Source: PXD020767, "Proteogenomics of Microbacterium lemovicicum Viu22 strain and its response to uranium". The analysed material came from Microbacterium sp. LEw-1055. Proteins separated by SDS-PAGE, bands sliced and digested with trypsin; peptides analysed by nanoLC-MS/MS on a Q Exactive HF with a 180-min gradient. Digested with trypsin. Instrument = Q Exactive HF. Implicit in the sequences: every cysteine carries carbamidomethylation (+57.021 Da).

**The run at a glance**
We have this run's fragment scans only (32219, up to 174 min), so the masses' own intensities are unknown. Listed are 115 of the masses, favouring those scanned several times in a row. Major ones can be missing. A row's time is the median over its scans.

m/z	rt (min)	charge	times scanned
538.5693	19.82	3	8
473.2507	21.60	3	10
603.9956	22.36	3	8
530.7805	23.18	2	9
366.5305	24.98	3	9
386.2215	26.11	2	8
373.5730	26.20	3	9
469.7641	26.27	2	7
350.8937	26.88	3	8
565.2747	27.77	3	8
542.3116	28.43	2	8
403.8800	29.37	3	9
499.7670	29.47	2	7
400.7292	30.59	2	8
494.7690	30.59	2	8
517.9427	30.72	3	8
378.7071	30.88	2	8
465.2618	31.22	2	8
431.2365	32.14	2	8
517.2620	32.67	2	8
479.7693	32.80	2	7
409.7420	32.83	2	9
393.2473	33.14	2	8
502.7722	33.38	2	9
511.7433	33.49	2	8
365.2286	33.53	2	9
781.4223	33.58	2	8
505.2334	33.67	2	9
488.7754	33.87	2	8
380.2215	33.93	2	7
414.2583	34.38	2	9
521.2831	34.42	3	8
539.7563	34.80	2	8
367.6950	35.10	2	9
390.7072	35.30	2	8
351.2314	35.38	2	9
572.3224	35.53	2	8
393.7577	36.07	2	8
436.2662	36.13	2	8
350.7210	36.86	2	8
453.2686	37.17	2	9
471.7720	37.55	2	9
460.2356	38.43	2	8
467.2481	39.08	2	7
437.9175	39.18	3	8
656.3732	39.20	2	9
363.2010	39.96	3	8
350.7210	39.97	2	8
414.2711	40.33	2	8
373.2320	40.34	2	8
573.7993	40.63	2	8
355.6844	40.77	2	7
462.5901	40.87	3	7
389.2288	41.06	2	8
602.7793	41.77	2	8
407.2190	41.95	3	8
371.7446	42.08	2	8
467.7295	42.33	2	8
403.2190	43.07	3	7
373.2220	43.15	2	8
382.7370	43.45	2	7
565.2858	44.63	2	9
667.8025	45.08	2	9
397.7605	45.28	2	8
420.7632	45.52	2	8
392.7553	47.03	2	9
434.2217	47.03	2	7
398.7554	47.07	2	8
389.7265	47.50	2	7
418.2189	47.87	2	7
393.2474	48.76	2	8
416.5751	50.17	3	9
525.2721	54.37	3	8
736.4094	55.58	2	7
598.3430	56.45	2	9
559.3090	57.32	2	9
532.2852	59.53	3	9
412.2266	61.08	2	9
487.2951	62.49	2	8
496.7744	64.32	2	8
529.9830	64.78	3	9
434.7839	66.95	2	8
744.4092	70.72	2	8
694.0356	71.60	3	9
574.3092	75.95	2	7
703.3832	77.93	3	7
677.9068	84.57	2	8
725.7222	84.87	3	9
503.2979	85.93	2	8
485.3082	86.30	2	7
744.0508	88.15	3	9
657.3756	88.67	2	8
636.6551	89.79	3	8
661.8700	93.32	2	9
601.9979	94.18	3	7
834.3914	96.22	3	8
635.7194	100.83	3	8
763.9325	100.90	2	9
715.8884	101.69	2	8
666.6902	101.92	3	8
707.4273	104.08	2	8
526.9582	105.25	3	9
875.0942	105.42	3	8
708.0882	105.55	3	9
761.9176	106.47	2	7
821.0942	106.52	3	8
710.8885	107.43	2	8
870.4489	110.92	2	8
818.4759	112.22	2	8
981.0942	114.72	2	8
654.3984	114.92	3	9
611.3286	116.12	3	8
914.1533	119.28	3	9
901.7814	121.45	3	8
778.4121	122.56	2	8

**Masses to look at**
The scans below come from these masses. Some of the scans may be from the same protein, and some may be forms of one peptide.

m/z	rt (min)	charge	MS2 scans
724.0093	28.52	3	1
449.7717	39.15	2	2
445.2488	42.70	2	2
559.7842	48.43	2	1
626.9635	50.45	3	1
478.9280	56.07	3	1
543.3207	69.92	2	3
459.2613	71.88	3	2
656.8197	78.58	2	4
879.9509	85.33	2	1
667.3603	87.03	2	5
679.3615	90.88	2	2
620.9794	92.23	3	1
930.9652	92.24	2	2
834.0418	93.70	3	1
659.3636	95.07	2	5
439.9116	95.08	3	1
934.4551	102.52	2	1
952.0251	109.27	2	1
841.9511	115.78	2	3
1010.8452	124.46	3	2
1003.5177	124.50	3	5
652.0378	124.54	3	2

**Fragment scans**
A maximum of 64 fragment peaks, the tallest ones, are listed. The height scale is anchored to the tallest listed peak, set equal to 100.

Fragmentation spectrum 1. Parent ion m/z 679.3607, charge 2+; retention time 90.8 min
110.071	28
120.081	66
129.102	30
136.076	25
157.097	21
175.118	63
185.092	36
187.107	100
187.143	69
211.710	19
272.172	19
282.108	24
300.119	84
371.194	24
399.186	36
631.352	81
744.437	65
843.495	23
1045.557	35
Leading candidate: not identified

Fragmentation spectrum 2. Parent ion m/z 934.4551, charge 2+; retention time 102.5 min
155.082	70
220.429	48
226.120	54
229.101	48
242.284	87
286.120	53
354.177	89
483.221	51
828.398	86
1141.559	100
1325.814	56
Leading candidate: MPGAQEIEALGFGGSTFR
Reliability: weak, 60%
Matched peaks:
155.082	70	?
220.429	48	?
226.120	54	PGA internal
229.101	48	b2+
242.284	87	?
286.120	53	b3+
354.177	89	PGAQ internal
483.221	51	PGAQE internal
828.398	86	y8+
1141.559	100	y11+
1325.814	56	?

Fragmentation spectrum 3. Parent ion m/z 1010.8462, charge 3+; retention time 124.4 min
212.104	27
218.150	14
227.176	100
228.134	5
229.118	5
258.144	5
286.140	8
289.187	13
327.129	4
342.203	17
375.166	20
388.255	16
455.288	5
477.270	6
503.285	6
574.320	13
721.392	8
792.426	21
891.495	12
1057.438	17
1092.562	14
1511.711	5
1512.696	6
Leading candidate: ILLDPNYVNAGFGDVQSINSVAFADVAAK plus a sodium ion in place of a proton (+21.982 Da), site not determined
Reliability: weak, 40%
Matched peaks:
212.104	27	PN internal
218.150	14	y2+
227.176	100	b2+
228.134	5	VQ internal
229.118	5	?
258.144	5	SVA internal
286.140	8	ADV internal
289.187	13	y3+
327.129	4	?
342.203	17	?
375.166	20	PNY internal
388.255	16	y4+
455.288	5	?
477.270	6	b4+
503.285	6	y5+
574.320	13	b5+
721.392	8	y7+
792.426	21	y8+
891.495	12	y9+
1057.438	17	?
1092.562	14	y11+
1511.711	5	b14+
1512.696	6	?

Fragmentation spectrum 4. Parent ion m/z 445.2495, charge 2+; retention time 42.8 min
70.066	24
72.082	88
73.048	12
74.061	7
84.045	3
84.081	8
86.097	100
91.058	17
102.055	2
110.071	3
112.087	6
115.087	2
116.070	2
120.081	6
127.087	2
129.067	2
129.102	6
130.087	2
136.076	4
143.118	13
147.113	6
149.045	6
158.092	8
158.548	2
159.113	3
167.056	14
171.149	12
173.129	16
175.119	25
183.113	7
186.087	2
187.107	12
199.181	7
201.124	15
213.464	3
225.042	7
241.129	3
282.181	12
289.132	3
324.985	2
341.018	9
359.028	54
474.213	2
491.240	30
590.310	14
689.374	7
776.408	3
Leading candidate: LSVVGAGMR
Reliability: very strong, 99%
Matched peaks:
70.066	24	?
72.082	88	imm. V
73.048	12	?
74.061	7	?
84.045	3	?
84.081	8	?
86.097	100	imm. L/I
91.058	17	?
102.055	2	?
110.071	3	?
112.087	6	imm. R-NH3
115.087	2	?
116.070	2	?
120.081	6	?
127.087	2	?
129.067	2	GA internal
129.102	6	?
130.087	2	?
136.076	4	?
143.118	13	?
147.113	6	?
149.045	6	?
158.092	8	y1-NH3+
158.548	2	?
159.113	3	SV-CO internal
167.056	14	?
171.149	12	?
173.129	16	a2+
175.119	25	y1+
183.113	7	b2-H2O+
186.087	2	GAG internal
187.107	12	SV internal
199.181	7	?
201.124	15	b2+
213.464	3	?
225.042	7	?
241.129	3	?
282.181	12	b3-H2O+
289.132	3	y2-NH3+
324.985	2	?
341.018	9	?
359.028	54	?
474.213	2	y5-NH3+
491.240	30	y5+
590.310	14	y6+
689.374	7	y7+
776.408	3	y8+

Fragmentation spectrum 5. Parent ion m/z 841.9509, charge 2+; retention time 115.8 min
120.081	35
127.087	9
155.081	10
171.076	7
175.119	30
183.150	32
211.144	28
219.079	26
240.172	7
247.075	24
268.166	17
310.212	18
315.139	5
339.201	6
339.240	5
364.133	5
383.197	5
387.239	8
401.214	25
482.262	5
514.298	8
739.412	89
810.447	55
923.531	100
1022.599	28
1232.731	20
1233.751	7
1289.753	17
Leading candidate: DMFGPLVLAPQLPER
Reliability: very strong, 99%
Matched peaks:
120.081	35	imm. F
127.087	9	GP-CO internal
155.081	10	GP internal
171.076	7	?
175.119	30	y1+
183.150	32	PL-CO internal
211.144	28	PL internal
219.079	26	a2+
240.172	7	?
247.075	24	b2+
268.166	17	GPL internal
310.212	18	PLV internal
315.139	5	?
339.201	6	PQL internal
339.240	5	?
364.133	5	?
383.197	5	?
387.239	8	?
401.214	25	y3+
482.262	5	?
514.298	8	y4+
739.412	89	y6+
810.447	55	y7+
923.531	100	y8+
1022.599	28	y9+
1232.731	20	y11+
1233.751	7	?
1289.753	17	y12+

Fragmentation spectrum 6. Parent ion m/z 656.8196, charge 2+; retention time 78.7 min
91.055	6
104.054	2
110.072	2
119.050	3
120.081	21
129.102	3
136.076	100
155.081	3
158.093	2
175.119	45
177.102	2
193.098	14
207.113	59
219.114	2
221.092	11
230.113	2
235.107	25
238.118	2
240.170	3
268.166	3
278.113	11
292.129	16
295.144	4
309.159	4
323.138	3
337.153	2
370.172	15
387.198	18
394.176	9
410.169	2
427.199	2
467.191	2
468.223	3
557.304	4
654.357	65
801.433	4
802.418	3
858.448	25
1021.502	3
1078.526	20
Leading candidate: AYGYGFPGIPDR
Reliability: very strong, 99%
Matched peaks:
91.055	6	?
104.054	2	?
110.072	2	?
119.050	3	?
120.081	21	imm. F
129.102	3	?
136.076	100	imm. Y
155.081	3	PG internal
158.093	2	y1-NH3+
175.119	45	y1+
177.102	2	?
193.098	14	YG-CO internal
207.113	59	a2+
219.114	2	?
221.092	11	YG internal
230.113	2	?
235.107	25	b2+
238.118	2	?
240.170	3	?
268.166	3	PGI internal
278.113	11	GYG internal
292.129	16	b3+
295.144	4	?
309.159	4	?
323.138	3	?
337.153	2	?
370.172	15	y3-NH3+
387.198	18	y3+
394.176	9	?
410.169	2	?
427.199	2	?
467.191	2	?
468.223	3	?
557.304	4	y5+
654.357	65	y6+
801.433	4	?
802.418	3	?
858.448	25	y8+
1021.502	3	y9+
1078.526	20	y10+

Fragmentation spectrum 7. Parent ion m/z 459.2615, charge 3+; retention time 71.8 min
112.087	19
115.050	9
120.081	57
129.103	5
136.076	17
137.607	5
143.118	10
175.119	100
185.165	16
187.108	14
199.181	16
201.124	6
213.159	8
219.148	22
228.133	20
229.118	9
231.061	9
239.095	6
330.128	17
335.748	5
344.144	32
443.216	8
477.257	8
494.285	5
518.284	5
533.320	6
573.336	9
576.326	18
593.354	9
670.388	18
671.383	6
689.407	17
Leading candidate: GGIIDDVIVYRR
Reliability: very strong, 99%
Matched peaks:
112.087	19	imm. R-NH3
115.050	9	b2+
120.081	57	?
129.103	5	?
136.076	17	imm. Y
137.607	5	?
143.118	10	?
175.119	100	y1+
185.165	16	VI-CO internal
187.108	14	?
199.181	16	?
201.124	6	ID-CO internal
213.159	8	VI internal
219.148	22	?
228.133	20	b3+
229.118	9	ID internal
231.061	9	DD internal
239.095	6	?
330.128	17	DDV internal
335.748	5	?
344.144	32	IDD internal
443.216	8	IDDV internal
477.257	8	y3-NH3+
494.285	5	y3+
518.284	5	y8++
533.320	6	?
573.336	9	?
576.326	18	y4-NH3+
593.354	9	y4+
670.388	18	?
671.383	6	?
689.407	17	y5-NH3+

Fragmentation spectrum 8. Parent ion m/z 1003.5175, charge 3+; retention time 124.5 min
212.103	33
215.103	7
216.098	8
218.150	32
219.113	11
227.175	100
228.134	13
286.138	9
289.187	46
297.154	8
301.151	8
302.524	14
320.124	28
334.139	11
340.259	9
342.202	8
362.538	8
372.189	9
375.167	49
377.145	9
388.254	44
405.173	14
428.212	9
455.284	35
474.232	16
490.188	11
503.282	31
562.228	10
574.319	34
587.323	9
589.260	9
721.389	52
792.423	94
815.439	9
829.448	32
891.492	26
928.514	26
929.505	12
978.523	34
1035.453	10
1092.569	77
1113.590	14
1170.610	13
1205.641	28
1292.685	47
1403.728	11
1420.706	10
Leading candidate: ILLDPNYVNAGFGDVQSINSVAFADVAAK
Reliability: very strong, 99%
Matched peaks:
212.103	33	PN internal
215.103	7	DV internal
216.098	8	QS internal
218.150	32	y2+
219.113	11	AF internal
227.175	100	b2+
228.134	13	VQ internal
286.138	9	ADV internal
289.187	46	y3+
297.154	8	?
301.151	8	NSV internal
302.524	14	?
320.124	28	FGD internal
334.139	11	FAD internal
340.259	9	b3+
342.202	8	LLD internal
362.538	8	?
372.189	9	NSVA internal
375.167	49	PNY internal
377.145	9	GFGD internal
388.254	44	y4+
405.173	14	AFAD internal
428.212	9	?
455.284	35	b4+
474.232	16	PNYV internal
490.188	11	?
503.282	31	y5+
562.228	10	?
574.319	34	y6+
587.323	9	?
589.260	9	?
721.389	52	y7+
792.423	94	y8+
815.439	9	?
829.448	32	b7+
891.492	26	y9+
928.514	26	b8+
929.505	12	?
978.523	34	y10+
1035.453	10	?
1092.569	77	y11+
1113.590	14	b10+
1170.610	13	b11+
1205.641	28	y12+
1292.685	47	y13+
1403.728	11	y14-NH3+
1420.706	10	?

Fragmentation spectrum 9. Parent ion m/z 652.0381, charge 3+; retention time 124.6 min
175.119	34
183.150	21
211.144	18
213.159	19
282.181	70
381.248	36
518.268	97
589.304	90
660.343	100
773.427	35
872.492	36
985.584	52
Leading candidate: SDITATPLAVIVLAAGQGTR
Reliability: strong, 90%
Matched peaks:
175.119	34	y1+
183.150	21	PL-CO internal
211.144	18	PL internal
213.159	19	VI internal
282.181	70	PLA internal
381.248	36	PLAV internal
518.268	97	y5+
589.304	90	y6+
660.343	100	y7+
773.427	35	y8+
872.492	36	y9+
985.584	52	y10+

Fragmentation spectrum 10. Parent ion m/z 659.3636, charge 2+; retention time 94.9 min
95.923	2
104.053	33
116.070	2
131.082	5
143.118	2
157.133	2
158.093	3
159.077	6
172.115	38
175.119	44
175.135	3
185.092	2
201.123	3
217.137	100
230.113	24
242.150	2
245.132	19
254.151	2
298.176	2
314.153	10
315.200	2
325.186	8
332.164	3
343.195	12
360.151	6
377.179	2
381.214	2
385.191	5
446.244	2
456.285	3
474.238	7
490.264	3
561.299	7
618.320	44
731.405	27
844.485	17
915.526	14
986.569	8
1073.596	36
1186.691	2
Leading candidate: MISAALLGALSDR
Reliability: very strong, 99%
Matched peaks:
95.923	2	?
104.053	33	imm. M
116.070	2	?
131.082	5	SA-CO internal
143.118	2	?
157.133	2	?
158.093	3	y1-NH3+
159.077	6	SA internal
172.115	38	?
175.119	44	y1+
175.135	3	?
185.092	2	?
201.123	3	IS internal
217.137	100	a2+
230.113	24	SAA internal
242.150	2	LGA internal
245.132	19	b2+
254.151	2	?
298.176	2	?
314.153	10	b3-H2O+
315.200	2	?
325.186	8	?
332.164	3	b3+
343.195	12	ISAA internal
360.151	6	y3-NH3+
377.179	2	y3+
381.214	2	?
385.191	5	b4-H2O+
446.244	2	a5+
456.285	3	?
474.238	7	b5+
490.264	3	y4+
561.299	7	y5+
618.320	44	y6+
731.405	27	y7+
844.485	17	y8+
915.526	14	y9+
986.569	8	y10+
1073.596	36	y11+
1186.691	2	?

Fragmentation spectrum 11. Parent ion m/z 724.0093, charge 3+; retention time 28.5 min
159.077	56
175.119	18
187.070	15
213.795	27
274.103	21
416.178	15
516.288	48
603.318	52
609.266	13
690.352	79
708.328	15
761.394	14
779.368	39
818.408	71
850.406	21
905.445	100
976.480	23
Leading candidate: PETHGSVAASADAASGASSGGVAGR
Reliability: very strong, 99%
Matched peaks:
159.077	56	AS internal
175.119	18	y1+
187.070	15	AD internal
213.795	27	?
274.103	21	SAD internal
416.178	15	?
516.288	48	y6+
603.318	52	y7+
609.266	13	b6+
690.352	79	y8+
708.328	15	b7+
761.394	14	y9+
779.368	39	b8+
818.408	71	y10+
850.406	21	b9+
905.445	100	y11+
976.480	23	y12+

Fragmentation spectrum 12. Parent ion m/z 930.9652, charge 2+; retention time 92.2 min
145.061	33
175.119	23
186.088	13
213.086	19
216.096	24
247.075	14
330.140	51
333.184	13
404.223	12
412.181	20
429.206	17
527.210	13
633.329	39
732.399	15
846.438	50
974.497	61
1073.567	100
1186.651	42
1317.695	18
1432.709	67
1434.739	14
Leading candidate: SGANVDMIVQNVSAAATGR
Reliability: very strong, 99%
Matched peaks:
145.061	33	b2+
175.119	23	y1+
186.088	13	AN internal
213.086	19	?
216.096	24	b3+
247.075	14	DM internal
330.140	51	b4+
333.184	13	y3+
404.223	12	y4+
412.181	20	b5-NH3+
429.206	17	b5+
527.210	13	b6-NH3+
633.329	39	y7+
732.399	15	y8+
846.438	50	y9+
974.497	61	y10+
1073.567	100	y11+
1186.651	42	y12+
1317.695	18	y13+
1432.709	67	y14+
1434.739	14	?

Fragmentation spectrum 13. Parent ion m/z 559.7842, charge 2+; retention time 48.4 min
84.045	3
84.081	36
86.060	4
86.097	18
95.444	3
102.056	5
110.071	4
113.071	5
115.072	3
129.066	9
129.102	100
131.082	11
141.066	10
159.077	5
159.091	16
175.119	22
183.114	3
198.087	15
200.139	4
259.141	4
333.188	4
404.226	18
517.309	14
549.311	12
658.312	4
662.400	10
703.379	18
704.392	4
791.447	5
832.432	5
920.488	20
Leading candidate: GTGAEWIAGTR
Reliability: very strong, 99%
Matched peaks:
84.045	3	imm. E-H2O
84.081	36	?
86.060	4	?
86.097	18	imm. L/I
95.444	3	?
102.056	5	imm. E
110.071	4	?
113.071	5	?
115.072	3	?
129.066	9	GA internal
129.102	100	?
131.082	11	a2+
141.066	10	b2-H2O+
159.077	5	b2+
159.091	16	imm. W
175.119	22	y1+
183.114	3	?
198.087	15	b3-H2O+
200.139	4	?
259.141	4	y2-NH3+
333.188	4	y3+
404.226	18	y4+
517.309	14	y5+
549.311	12	?
658.312	4	?
662.400	10	?
703.379	18	y6+
704.392	4	?
791.447	5	?
832.432	5	y7+
920.488	20	?

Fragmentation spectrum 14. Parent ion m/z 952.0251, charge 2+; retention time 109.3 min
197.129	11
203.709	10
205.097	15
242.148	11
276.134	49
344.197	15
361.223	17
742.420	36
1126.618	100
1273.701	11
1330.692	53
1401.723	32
Leading candidate: FGALLAGFPTSVPGVTVNR
Reliability: strong, 90%
Matched peaks:
197.129	11	VP internal
203.709	10	?
205.097	15	b2+
242.148	11	GAL internal
276.134	49	b3+
344.197	15	?
361.223	17	?
742.420	36	y7+
1126.618	100	y11+
1273.701	11	y12+
1330.692	53	y13+
1401.723	32	?

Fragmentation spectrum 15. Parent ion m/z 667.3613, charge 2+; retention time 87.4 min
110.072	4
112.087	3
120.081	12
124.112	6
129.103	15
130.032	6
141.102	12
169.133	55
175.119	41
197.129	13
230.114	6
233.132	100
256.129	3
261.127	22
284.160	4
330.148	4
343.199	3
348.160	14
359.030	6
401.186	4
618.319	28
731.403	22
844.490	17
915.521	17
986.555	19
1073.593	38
Against scan 10, this peptide measures about 16.00 Da heavier. The peaks in common include that scan's y1+, y6+, y7+, y8+, y9+, y10+ and y11+. Moved by the same mass: scan 10's b2+ to 261.127, b3+ to 348.160.
Leading candidate: M[Oxidation]ISAALLGALSDR
Reliability: very strong, 99%
Matched peaks:
110.072	4	?
112.087	3	imm. R-NH3
120.081	12	?
124.112	6	?
129.103	15	?
130.032	6	?
141.102	12	?
169.133	55	?
175.119	41	y1+
197.129	13	b2-CH4SO+
230.114	6	SAA internal
233.132	100	a2+
256.129	3	?
261.127	22	b2+
284.160	4	b3-CH4SO+
330.148	4	b3-H2O+
343.199	3	ISAA internal
348.160	14	b3+
359.030	6	?
401.186	4	b4-H2O+
618.319	28	y6+
731.403	22	y7+
844.490	17	y8+
915.521	17	y9+
986.555	19	y10+
1073.593	38	y11+

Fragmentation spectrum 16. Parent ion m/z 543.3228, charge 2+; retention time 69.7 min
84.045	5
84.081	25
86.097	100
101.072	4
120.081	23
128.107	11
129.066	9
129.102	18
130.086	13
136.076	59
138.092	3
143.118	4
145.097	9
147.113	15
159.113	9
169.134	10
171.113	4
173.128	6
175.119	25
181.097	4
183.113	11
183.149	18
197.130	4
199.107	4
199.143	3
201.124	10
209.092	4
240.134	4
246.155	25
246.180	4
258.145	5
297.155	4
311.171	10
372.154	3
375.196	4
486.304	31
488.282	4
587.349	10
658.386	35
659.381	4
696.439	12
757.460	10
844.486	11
Leading candidate: AGLSVAVLEAR
Reliability: strong, 90%
Matched peaks:
84.045	5	imm. E-H2O
84.081	25	?
86.097	100	imm. L/I
101.072	4	a2+
120.081	23	?
128.107	11	?
129.066	9	b2+
129.102	18	?
130.086	13	?
136.076	59	?
138.092	3	?
143.118	4	GL-CO internal
145.097	9	?
147.113	15	?
159.113	9	?
169.134	10	?
171.113	4	GL internal
173.128	6	LS-CO internal
175.119	25	y1+
181.097	4	?
183.113	11	LS-H2O internal
183.149	18	?
197.130	4	?
199.107	4	?
199.143	3	?
201.124	10	LS internal
209.092	4	?
240.134	4	GLS-H2O internal
246.155	25	y2+
246.180	4	?
258.145	5	GLS internal
297.155	4	?
311.171	10	b4-H2O+
372.154	3	?
375.196	4	y3+
486.304	31	?
488.282	4	y4+
587.349	10	y5+
658.386	35	y6+
659.381	4	?
696.439	12	?
757.460	10	y7+
844.486	11	y8+

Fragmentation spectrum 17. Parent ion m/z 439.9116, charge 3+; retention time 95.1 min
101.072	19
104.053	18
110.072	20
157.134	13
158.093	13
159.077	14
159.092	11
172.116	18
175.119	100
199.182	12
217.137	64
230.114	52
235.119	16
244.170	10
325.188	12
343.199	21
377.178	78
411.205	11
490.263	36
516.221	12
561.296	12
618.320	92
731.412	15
The same neutral mass as scan 10, in a different charge state and at about the same time. Recurring here: scan 10's y1+, y3+, y4+, y5+, y6+ and y7+.
Leading candidate: MISAALLGALSDR
Reliability: strong, 95%
Matched peaks:
101.072	19	?
104.053	18	imm. M
110.072	20	?
157.134	13	?
158.093	13	y1-NH3+
159.077	14	SA internal
159.092	11	?
172.116	18	?
175.119	100	y1+
199.182	12	?
217.137	64	a2+
230.114	52	SAA internal
235.119	16	?
244.170	10	?
325.188	12	?
343.199	21	ISAA internal
377.178	78	y3+
411.205	11	?
490.263	36	y4+
516.221	12	?
561.296	12	y5+
618.320	92	y6+
731.412	15	y7+

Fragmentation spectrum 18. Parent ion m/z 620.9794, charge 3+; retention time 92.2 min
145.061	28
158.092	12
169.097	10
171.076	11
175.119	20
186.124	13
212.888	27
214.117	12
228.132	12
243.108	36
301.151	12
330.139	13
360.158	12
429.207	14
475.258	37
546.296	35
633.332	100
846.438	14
The same neutral mass as scan 12, in a different charge state and at about the same time. Recurring here: scan 12's b2+, b4+, b5+, y1+, y7+ and y9+.
Leading candidate: SGANVDMIVQNVSAAATGR
Reliability: strong, 90%
Matched peaks:
145.061	28	b2+
158.092	12	y1-NH3+
169.097	10	?
171.076	11	?
175.119	20	y1+
186.124	13	NV-CO internal
212.888	27	?
214.117	12	NV internal
228.132	12	VQ internal
243.108	36	QN internal
301.151	12	NVS internal
330.139	13	b4+
360.158	12	DMI internal
429.207	14	b5+
475.258	37	y5+
546.296	35	y6+
633.332	100	y7+
846.438	14	y9+

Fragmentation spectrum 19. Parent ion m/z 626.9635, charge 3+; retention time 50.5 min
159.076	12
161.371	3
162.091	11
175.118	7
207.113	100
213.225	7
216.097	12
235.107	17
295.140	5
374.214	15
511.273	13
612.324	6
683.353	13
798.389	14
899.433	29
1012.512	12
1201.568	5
Leading candidate: SFTGSQAGMITDATHGAAR
Reliability: very strong, 99%
Matched peaks:
159.076	12	TG internal
161.371	3	?
162.091	11	?
175.118	7	y1+
207.113	100	a2+
213.225	7	?
216.097	12	SQ internal
235.107	17	b2+
295.140	5	?
374.214	15	y4+
511.273	13	y5+
612.324	6	y6+
683.353	13	y7+
798.389	14	y8+
899.433	29	y9+
1012.512	12	y10+
1201.568	5	?

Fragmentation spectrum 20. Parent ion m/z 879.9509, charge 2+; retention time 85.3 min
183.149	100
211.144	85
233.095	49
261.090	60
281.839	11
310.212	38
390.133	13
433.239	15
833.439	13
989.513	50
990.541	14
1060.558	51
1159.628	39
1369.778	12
Leading candidate: MEEPIVAGVATDLSQAK
Reliability: strong, 90%
Matched peaks:
183.149	100	PI-CO internal
211.144	85	PI internal
233.095	49	a2+
261.090	60	b2+
281.839	11	?
310.212	38	PIV internal
390.133	13	b3+
433.239	15	y4+
833.439	13	y8+
989.513	50	y10+
990.541	14	?
1060.558	51	y11+
1159.628	39	y12+
1369.778	12	y14+

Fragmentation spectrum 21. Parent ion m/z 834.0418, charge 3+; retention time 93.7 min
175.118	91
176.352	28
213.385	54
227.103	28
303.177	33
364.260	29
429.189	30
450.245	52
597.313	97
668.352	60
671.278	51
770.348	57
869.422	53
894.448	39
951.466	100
Leading candidate: GFDHVDVVYESGEDGPEAFFQR
Reliability: strong, 90%
Matched peaks:
175.118	91	y1+
176.352	28	?
213.385	54	?
227.103	28	PE internal
303.177	33	y2+
364.260	29	?
429.189	30	?
450.245	52	y3+
597.313	97	y4+
668.352	60	y5+
671.278	51	b6+
770.348	57	b7+
869.422	53	b8+
894.448	39	y7+
951.466	100	y8+

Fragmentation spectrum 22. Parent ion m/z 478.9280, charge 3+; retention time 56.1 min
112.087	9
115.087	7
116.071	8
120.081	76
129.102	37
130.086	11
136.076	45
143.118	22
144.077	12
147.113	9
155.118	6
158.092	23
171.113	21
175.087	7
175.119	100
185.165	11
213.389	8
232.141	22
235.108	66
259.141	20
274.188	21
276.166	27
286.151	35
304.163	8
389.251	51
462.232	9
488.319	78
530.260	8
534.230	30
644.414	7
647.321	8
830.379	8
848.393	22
Leading candidate: FRDDLGSGVVITR
Reliability: very strong, 99%
Matched peaks:
112.087	9	imm. R-NH3
115.087	7	?
116.071	8	?
120.081	76	imm. F
129.102	37	?
130.086	11	?
136.076	45	?
143.118	22	LG-CO internal
144.077	12	b2-NH3++
147.113	9	?
155.118	6	?
158.092	23	y1-NH3+
171.113	21	LG internal
175.087	7	?
175.119	100	y1+
185.165	11	?
213.389	8	?
232.141	22	?
235.108	66	?
259.141	20	y2-NH3+
274.188	21	?
276.166	27	y2+
286.151	35	?
304.163	8	?
389.251	51	y3+
462.232	9	?
488.319	78	y4+
530.260	8	?
534.230	30	b4+
644.414	7	y6+
647.321	8	?
830.379	8	b8-H2O+
848.393	22	b8+

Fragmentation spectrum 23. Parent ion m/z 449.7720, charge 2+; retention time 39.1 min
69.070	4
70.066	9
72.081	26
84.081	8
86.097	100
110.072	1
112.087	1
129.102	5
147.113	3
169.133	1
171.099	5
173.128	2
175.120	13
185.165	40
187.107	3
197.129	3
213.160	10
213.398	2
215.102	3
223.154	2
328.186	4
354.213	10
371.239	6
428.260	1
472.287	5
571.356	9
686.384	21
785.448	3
Leading candidate: IVDVTPVR
Reliability: very strong, 99%
Matched peaks:
69.070	4	?
70.066	9	imm. P
72.081	26	imm. V
84.081	8	?
86.097	100	imm. L/I
110.072	1	?
112.087	1	imm. R-NH3
129.102	5	?
147.113	3	?
169.133	1	PV-CO internal
171.099	5	?
173.128	2	?
175.120	13	y1+
185.165	40	a2+
187.107	3	VD-CO internal
197.129	3	PV internal
213.160	10	b2+
213.398	2	?
215.102	3	VD internal
223.154	2	?
328.186	4	b3+
354.213	10	y3-NH3+
371.239	6	y3+
428.260	1	?
472.287	5	y4+
571.356	9	y5+
686.384	21	y6+
785.448	3	y7+

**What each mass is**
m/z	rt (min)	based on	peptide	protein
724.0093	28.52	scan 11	PETHGSVAASADAASGASSGGVAGR	-
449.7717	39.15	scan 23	IVDVTPVR	Aspartokinase (A0A147F5G4)
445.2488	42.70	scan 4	LSVVGAGMR	Aspartokinase (A0A147F5G4)
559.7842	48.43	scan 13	GTGAEWIAGTR	-
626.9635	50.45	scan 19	SFTGSQAGMITDATHGAAR	Aspartokinase (A0A147F5G4)
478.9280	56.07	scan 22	FRDDLGSGVVITR	-
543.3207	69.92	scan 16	AGLSVAVLEAR	Putrescine oxidase (A0A147F2E3)
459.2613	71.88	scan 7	GGIIDDVIVYRR	-
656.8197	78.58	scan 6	AYGYGFPGIPDR	-
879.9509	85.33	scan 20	MEEPIVAGVATDLSQAK	Aspartokinase (A0A147F5G4)
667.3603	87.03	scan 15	M[Oxidation]ISAALLGALSDR	-
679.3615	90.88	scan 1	not assigned	-
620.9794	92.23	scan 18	SGANVDMIVQNVSAAATGR	Aspartokinase (A0A147F5G4)
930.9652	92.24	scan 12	SGANVDMIVQNVSAAATGR	Aspartokinase (A0A147F5G4)
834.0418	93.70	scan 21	GFDHVDVVYESGEDGPEAFFQR	-
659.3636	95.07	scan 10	MISAALLGALSDR	-
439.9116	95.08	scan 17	MISAALLGALSDR	-
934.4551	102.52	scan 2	MPGAQEIEALGFGGSTFR (uncertain)	-
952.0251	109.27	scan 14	FGALLAGFPTSVPGVTVNR	-
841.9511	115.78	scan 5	DMFGPLVLAPQLPER	-
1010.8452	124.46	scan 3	ILLDPNYVNAGFGDVQSINSVAFADVAAK with a sodium ion in place of a proton (+21.982 Da); the site is not settled (only a guess)	-
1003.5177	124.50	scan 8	ILLDPNYVNAGFGDVQSINSVAFADVAAK	-
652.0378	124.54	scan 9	SDITATPLAVIVLAAGQGTR	-

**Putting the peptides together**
- Scans 4, 12, 18, 19, 20 and 23: 5 peptides of Aspartokinase (RSA3_12720, A0A147F5G4, Microbacterium testaceum). These scans cover residues 94-120, 257-273, 296-314 and 354-362 of its 428 residues.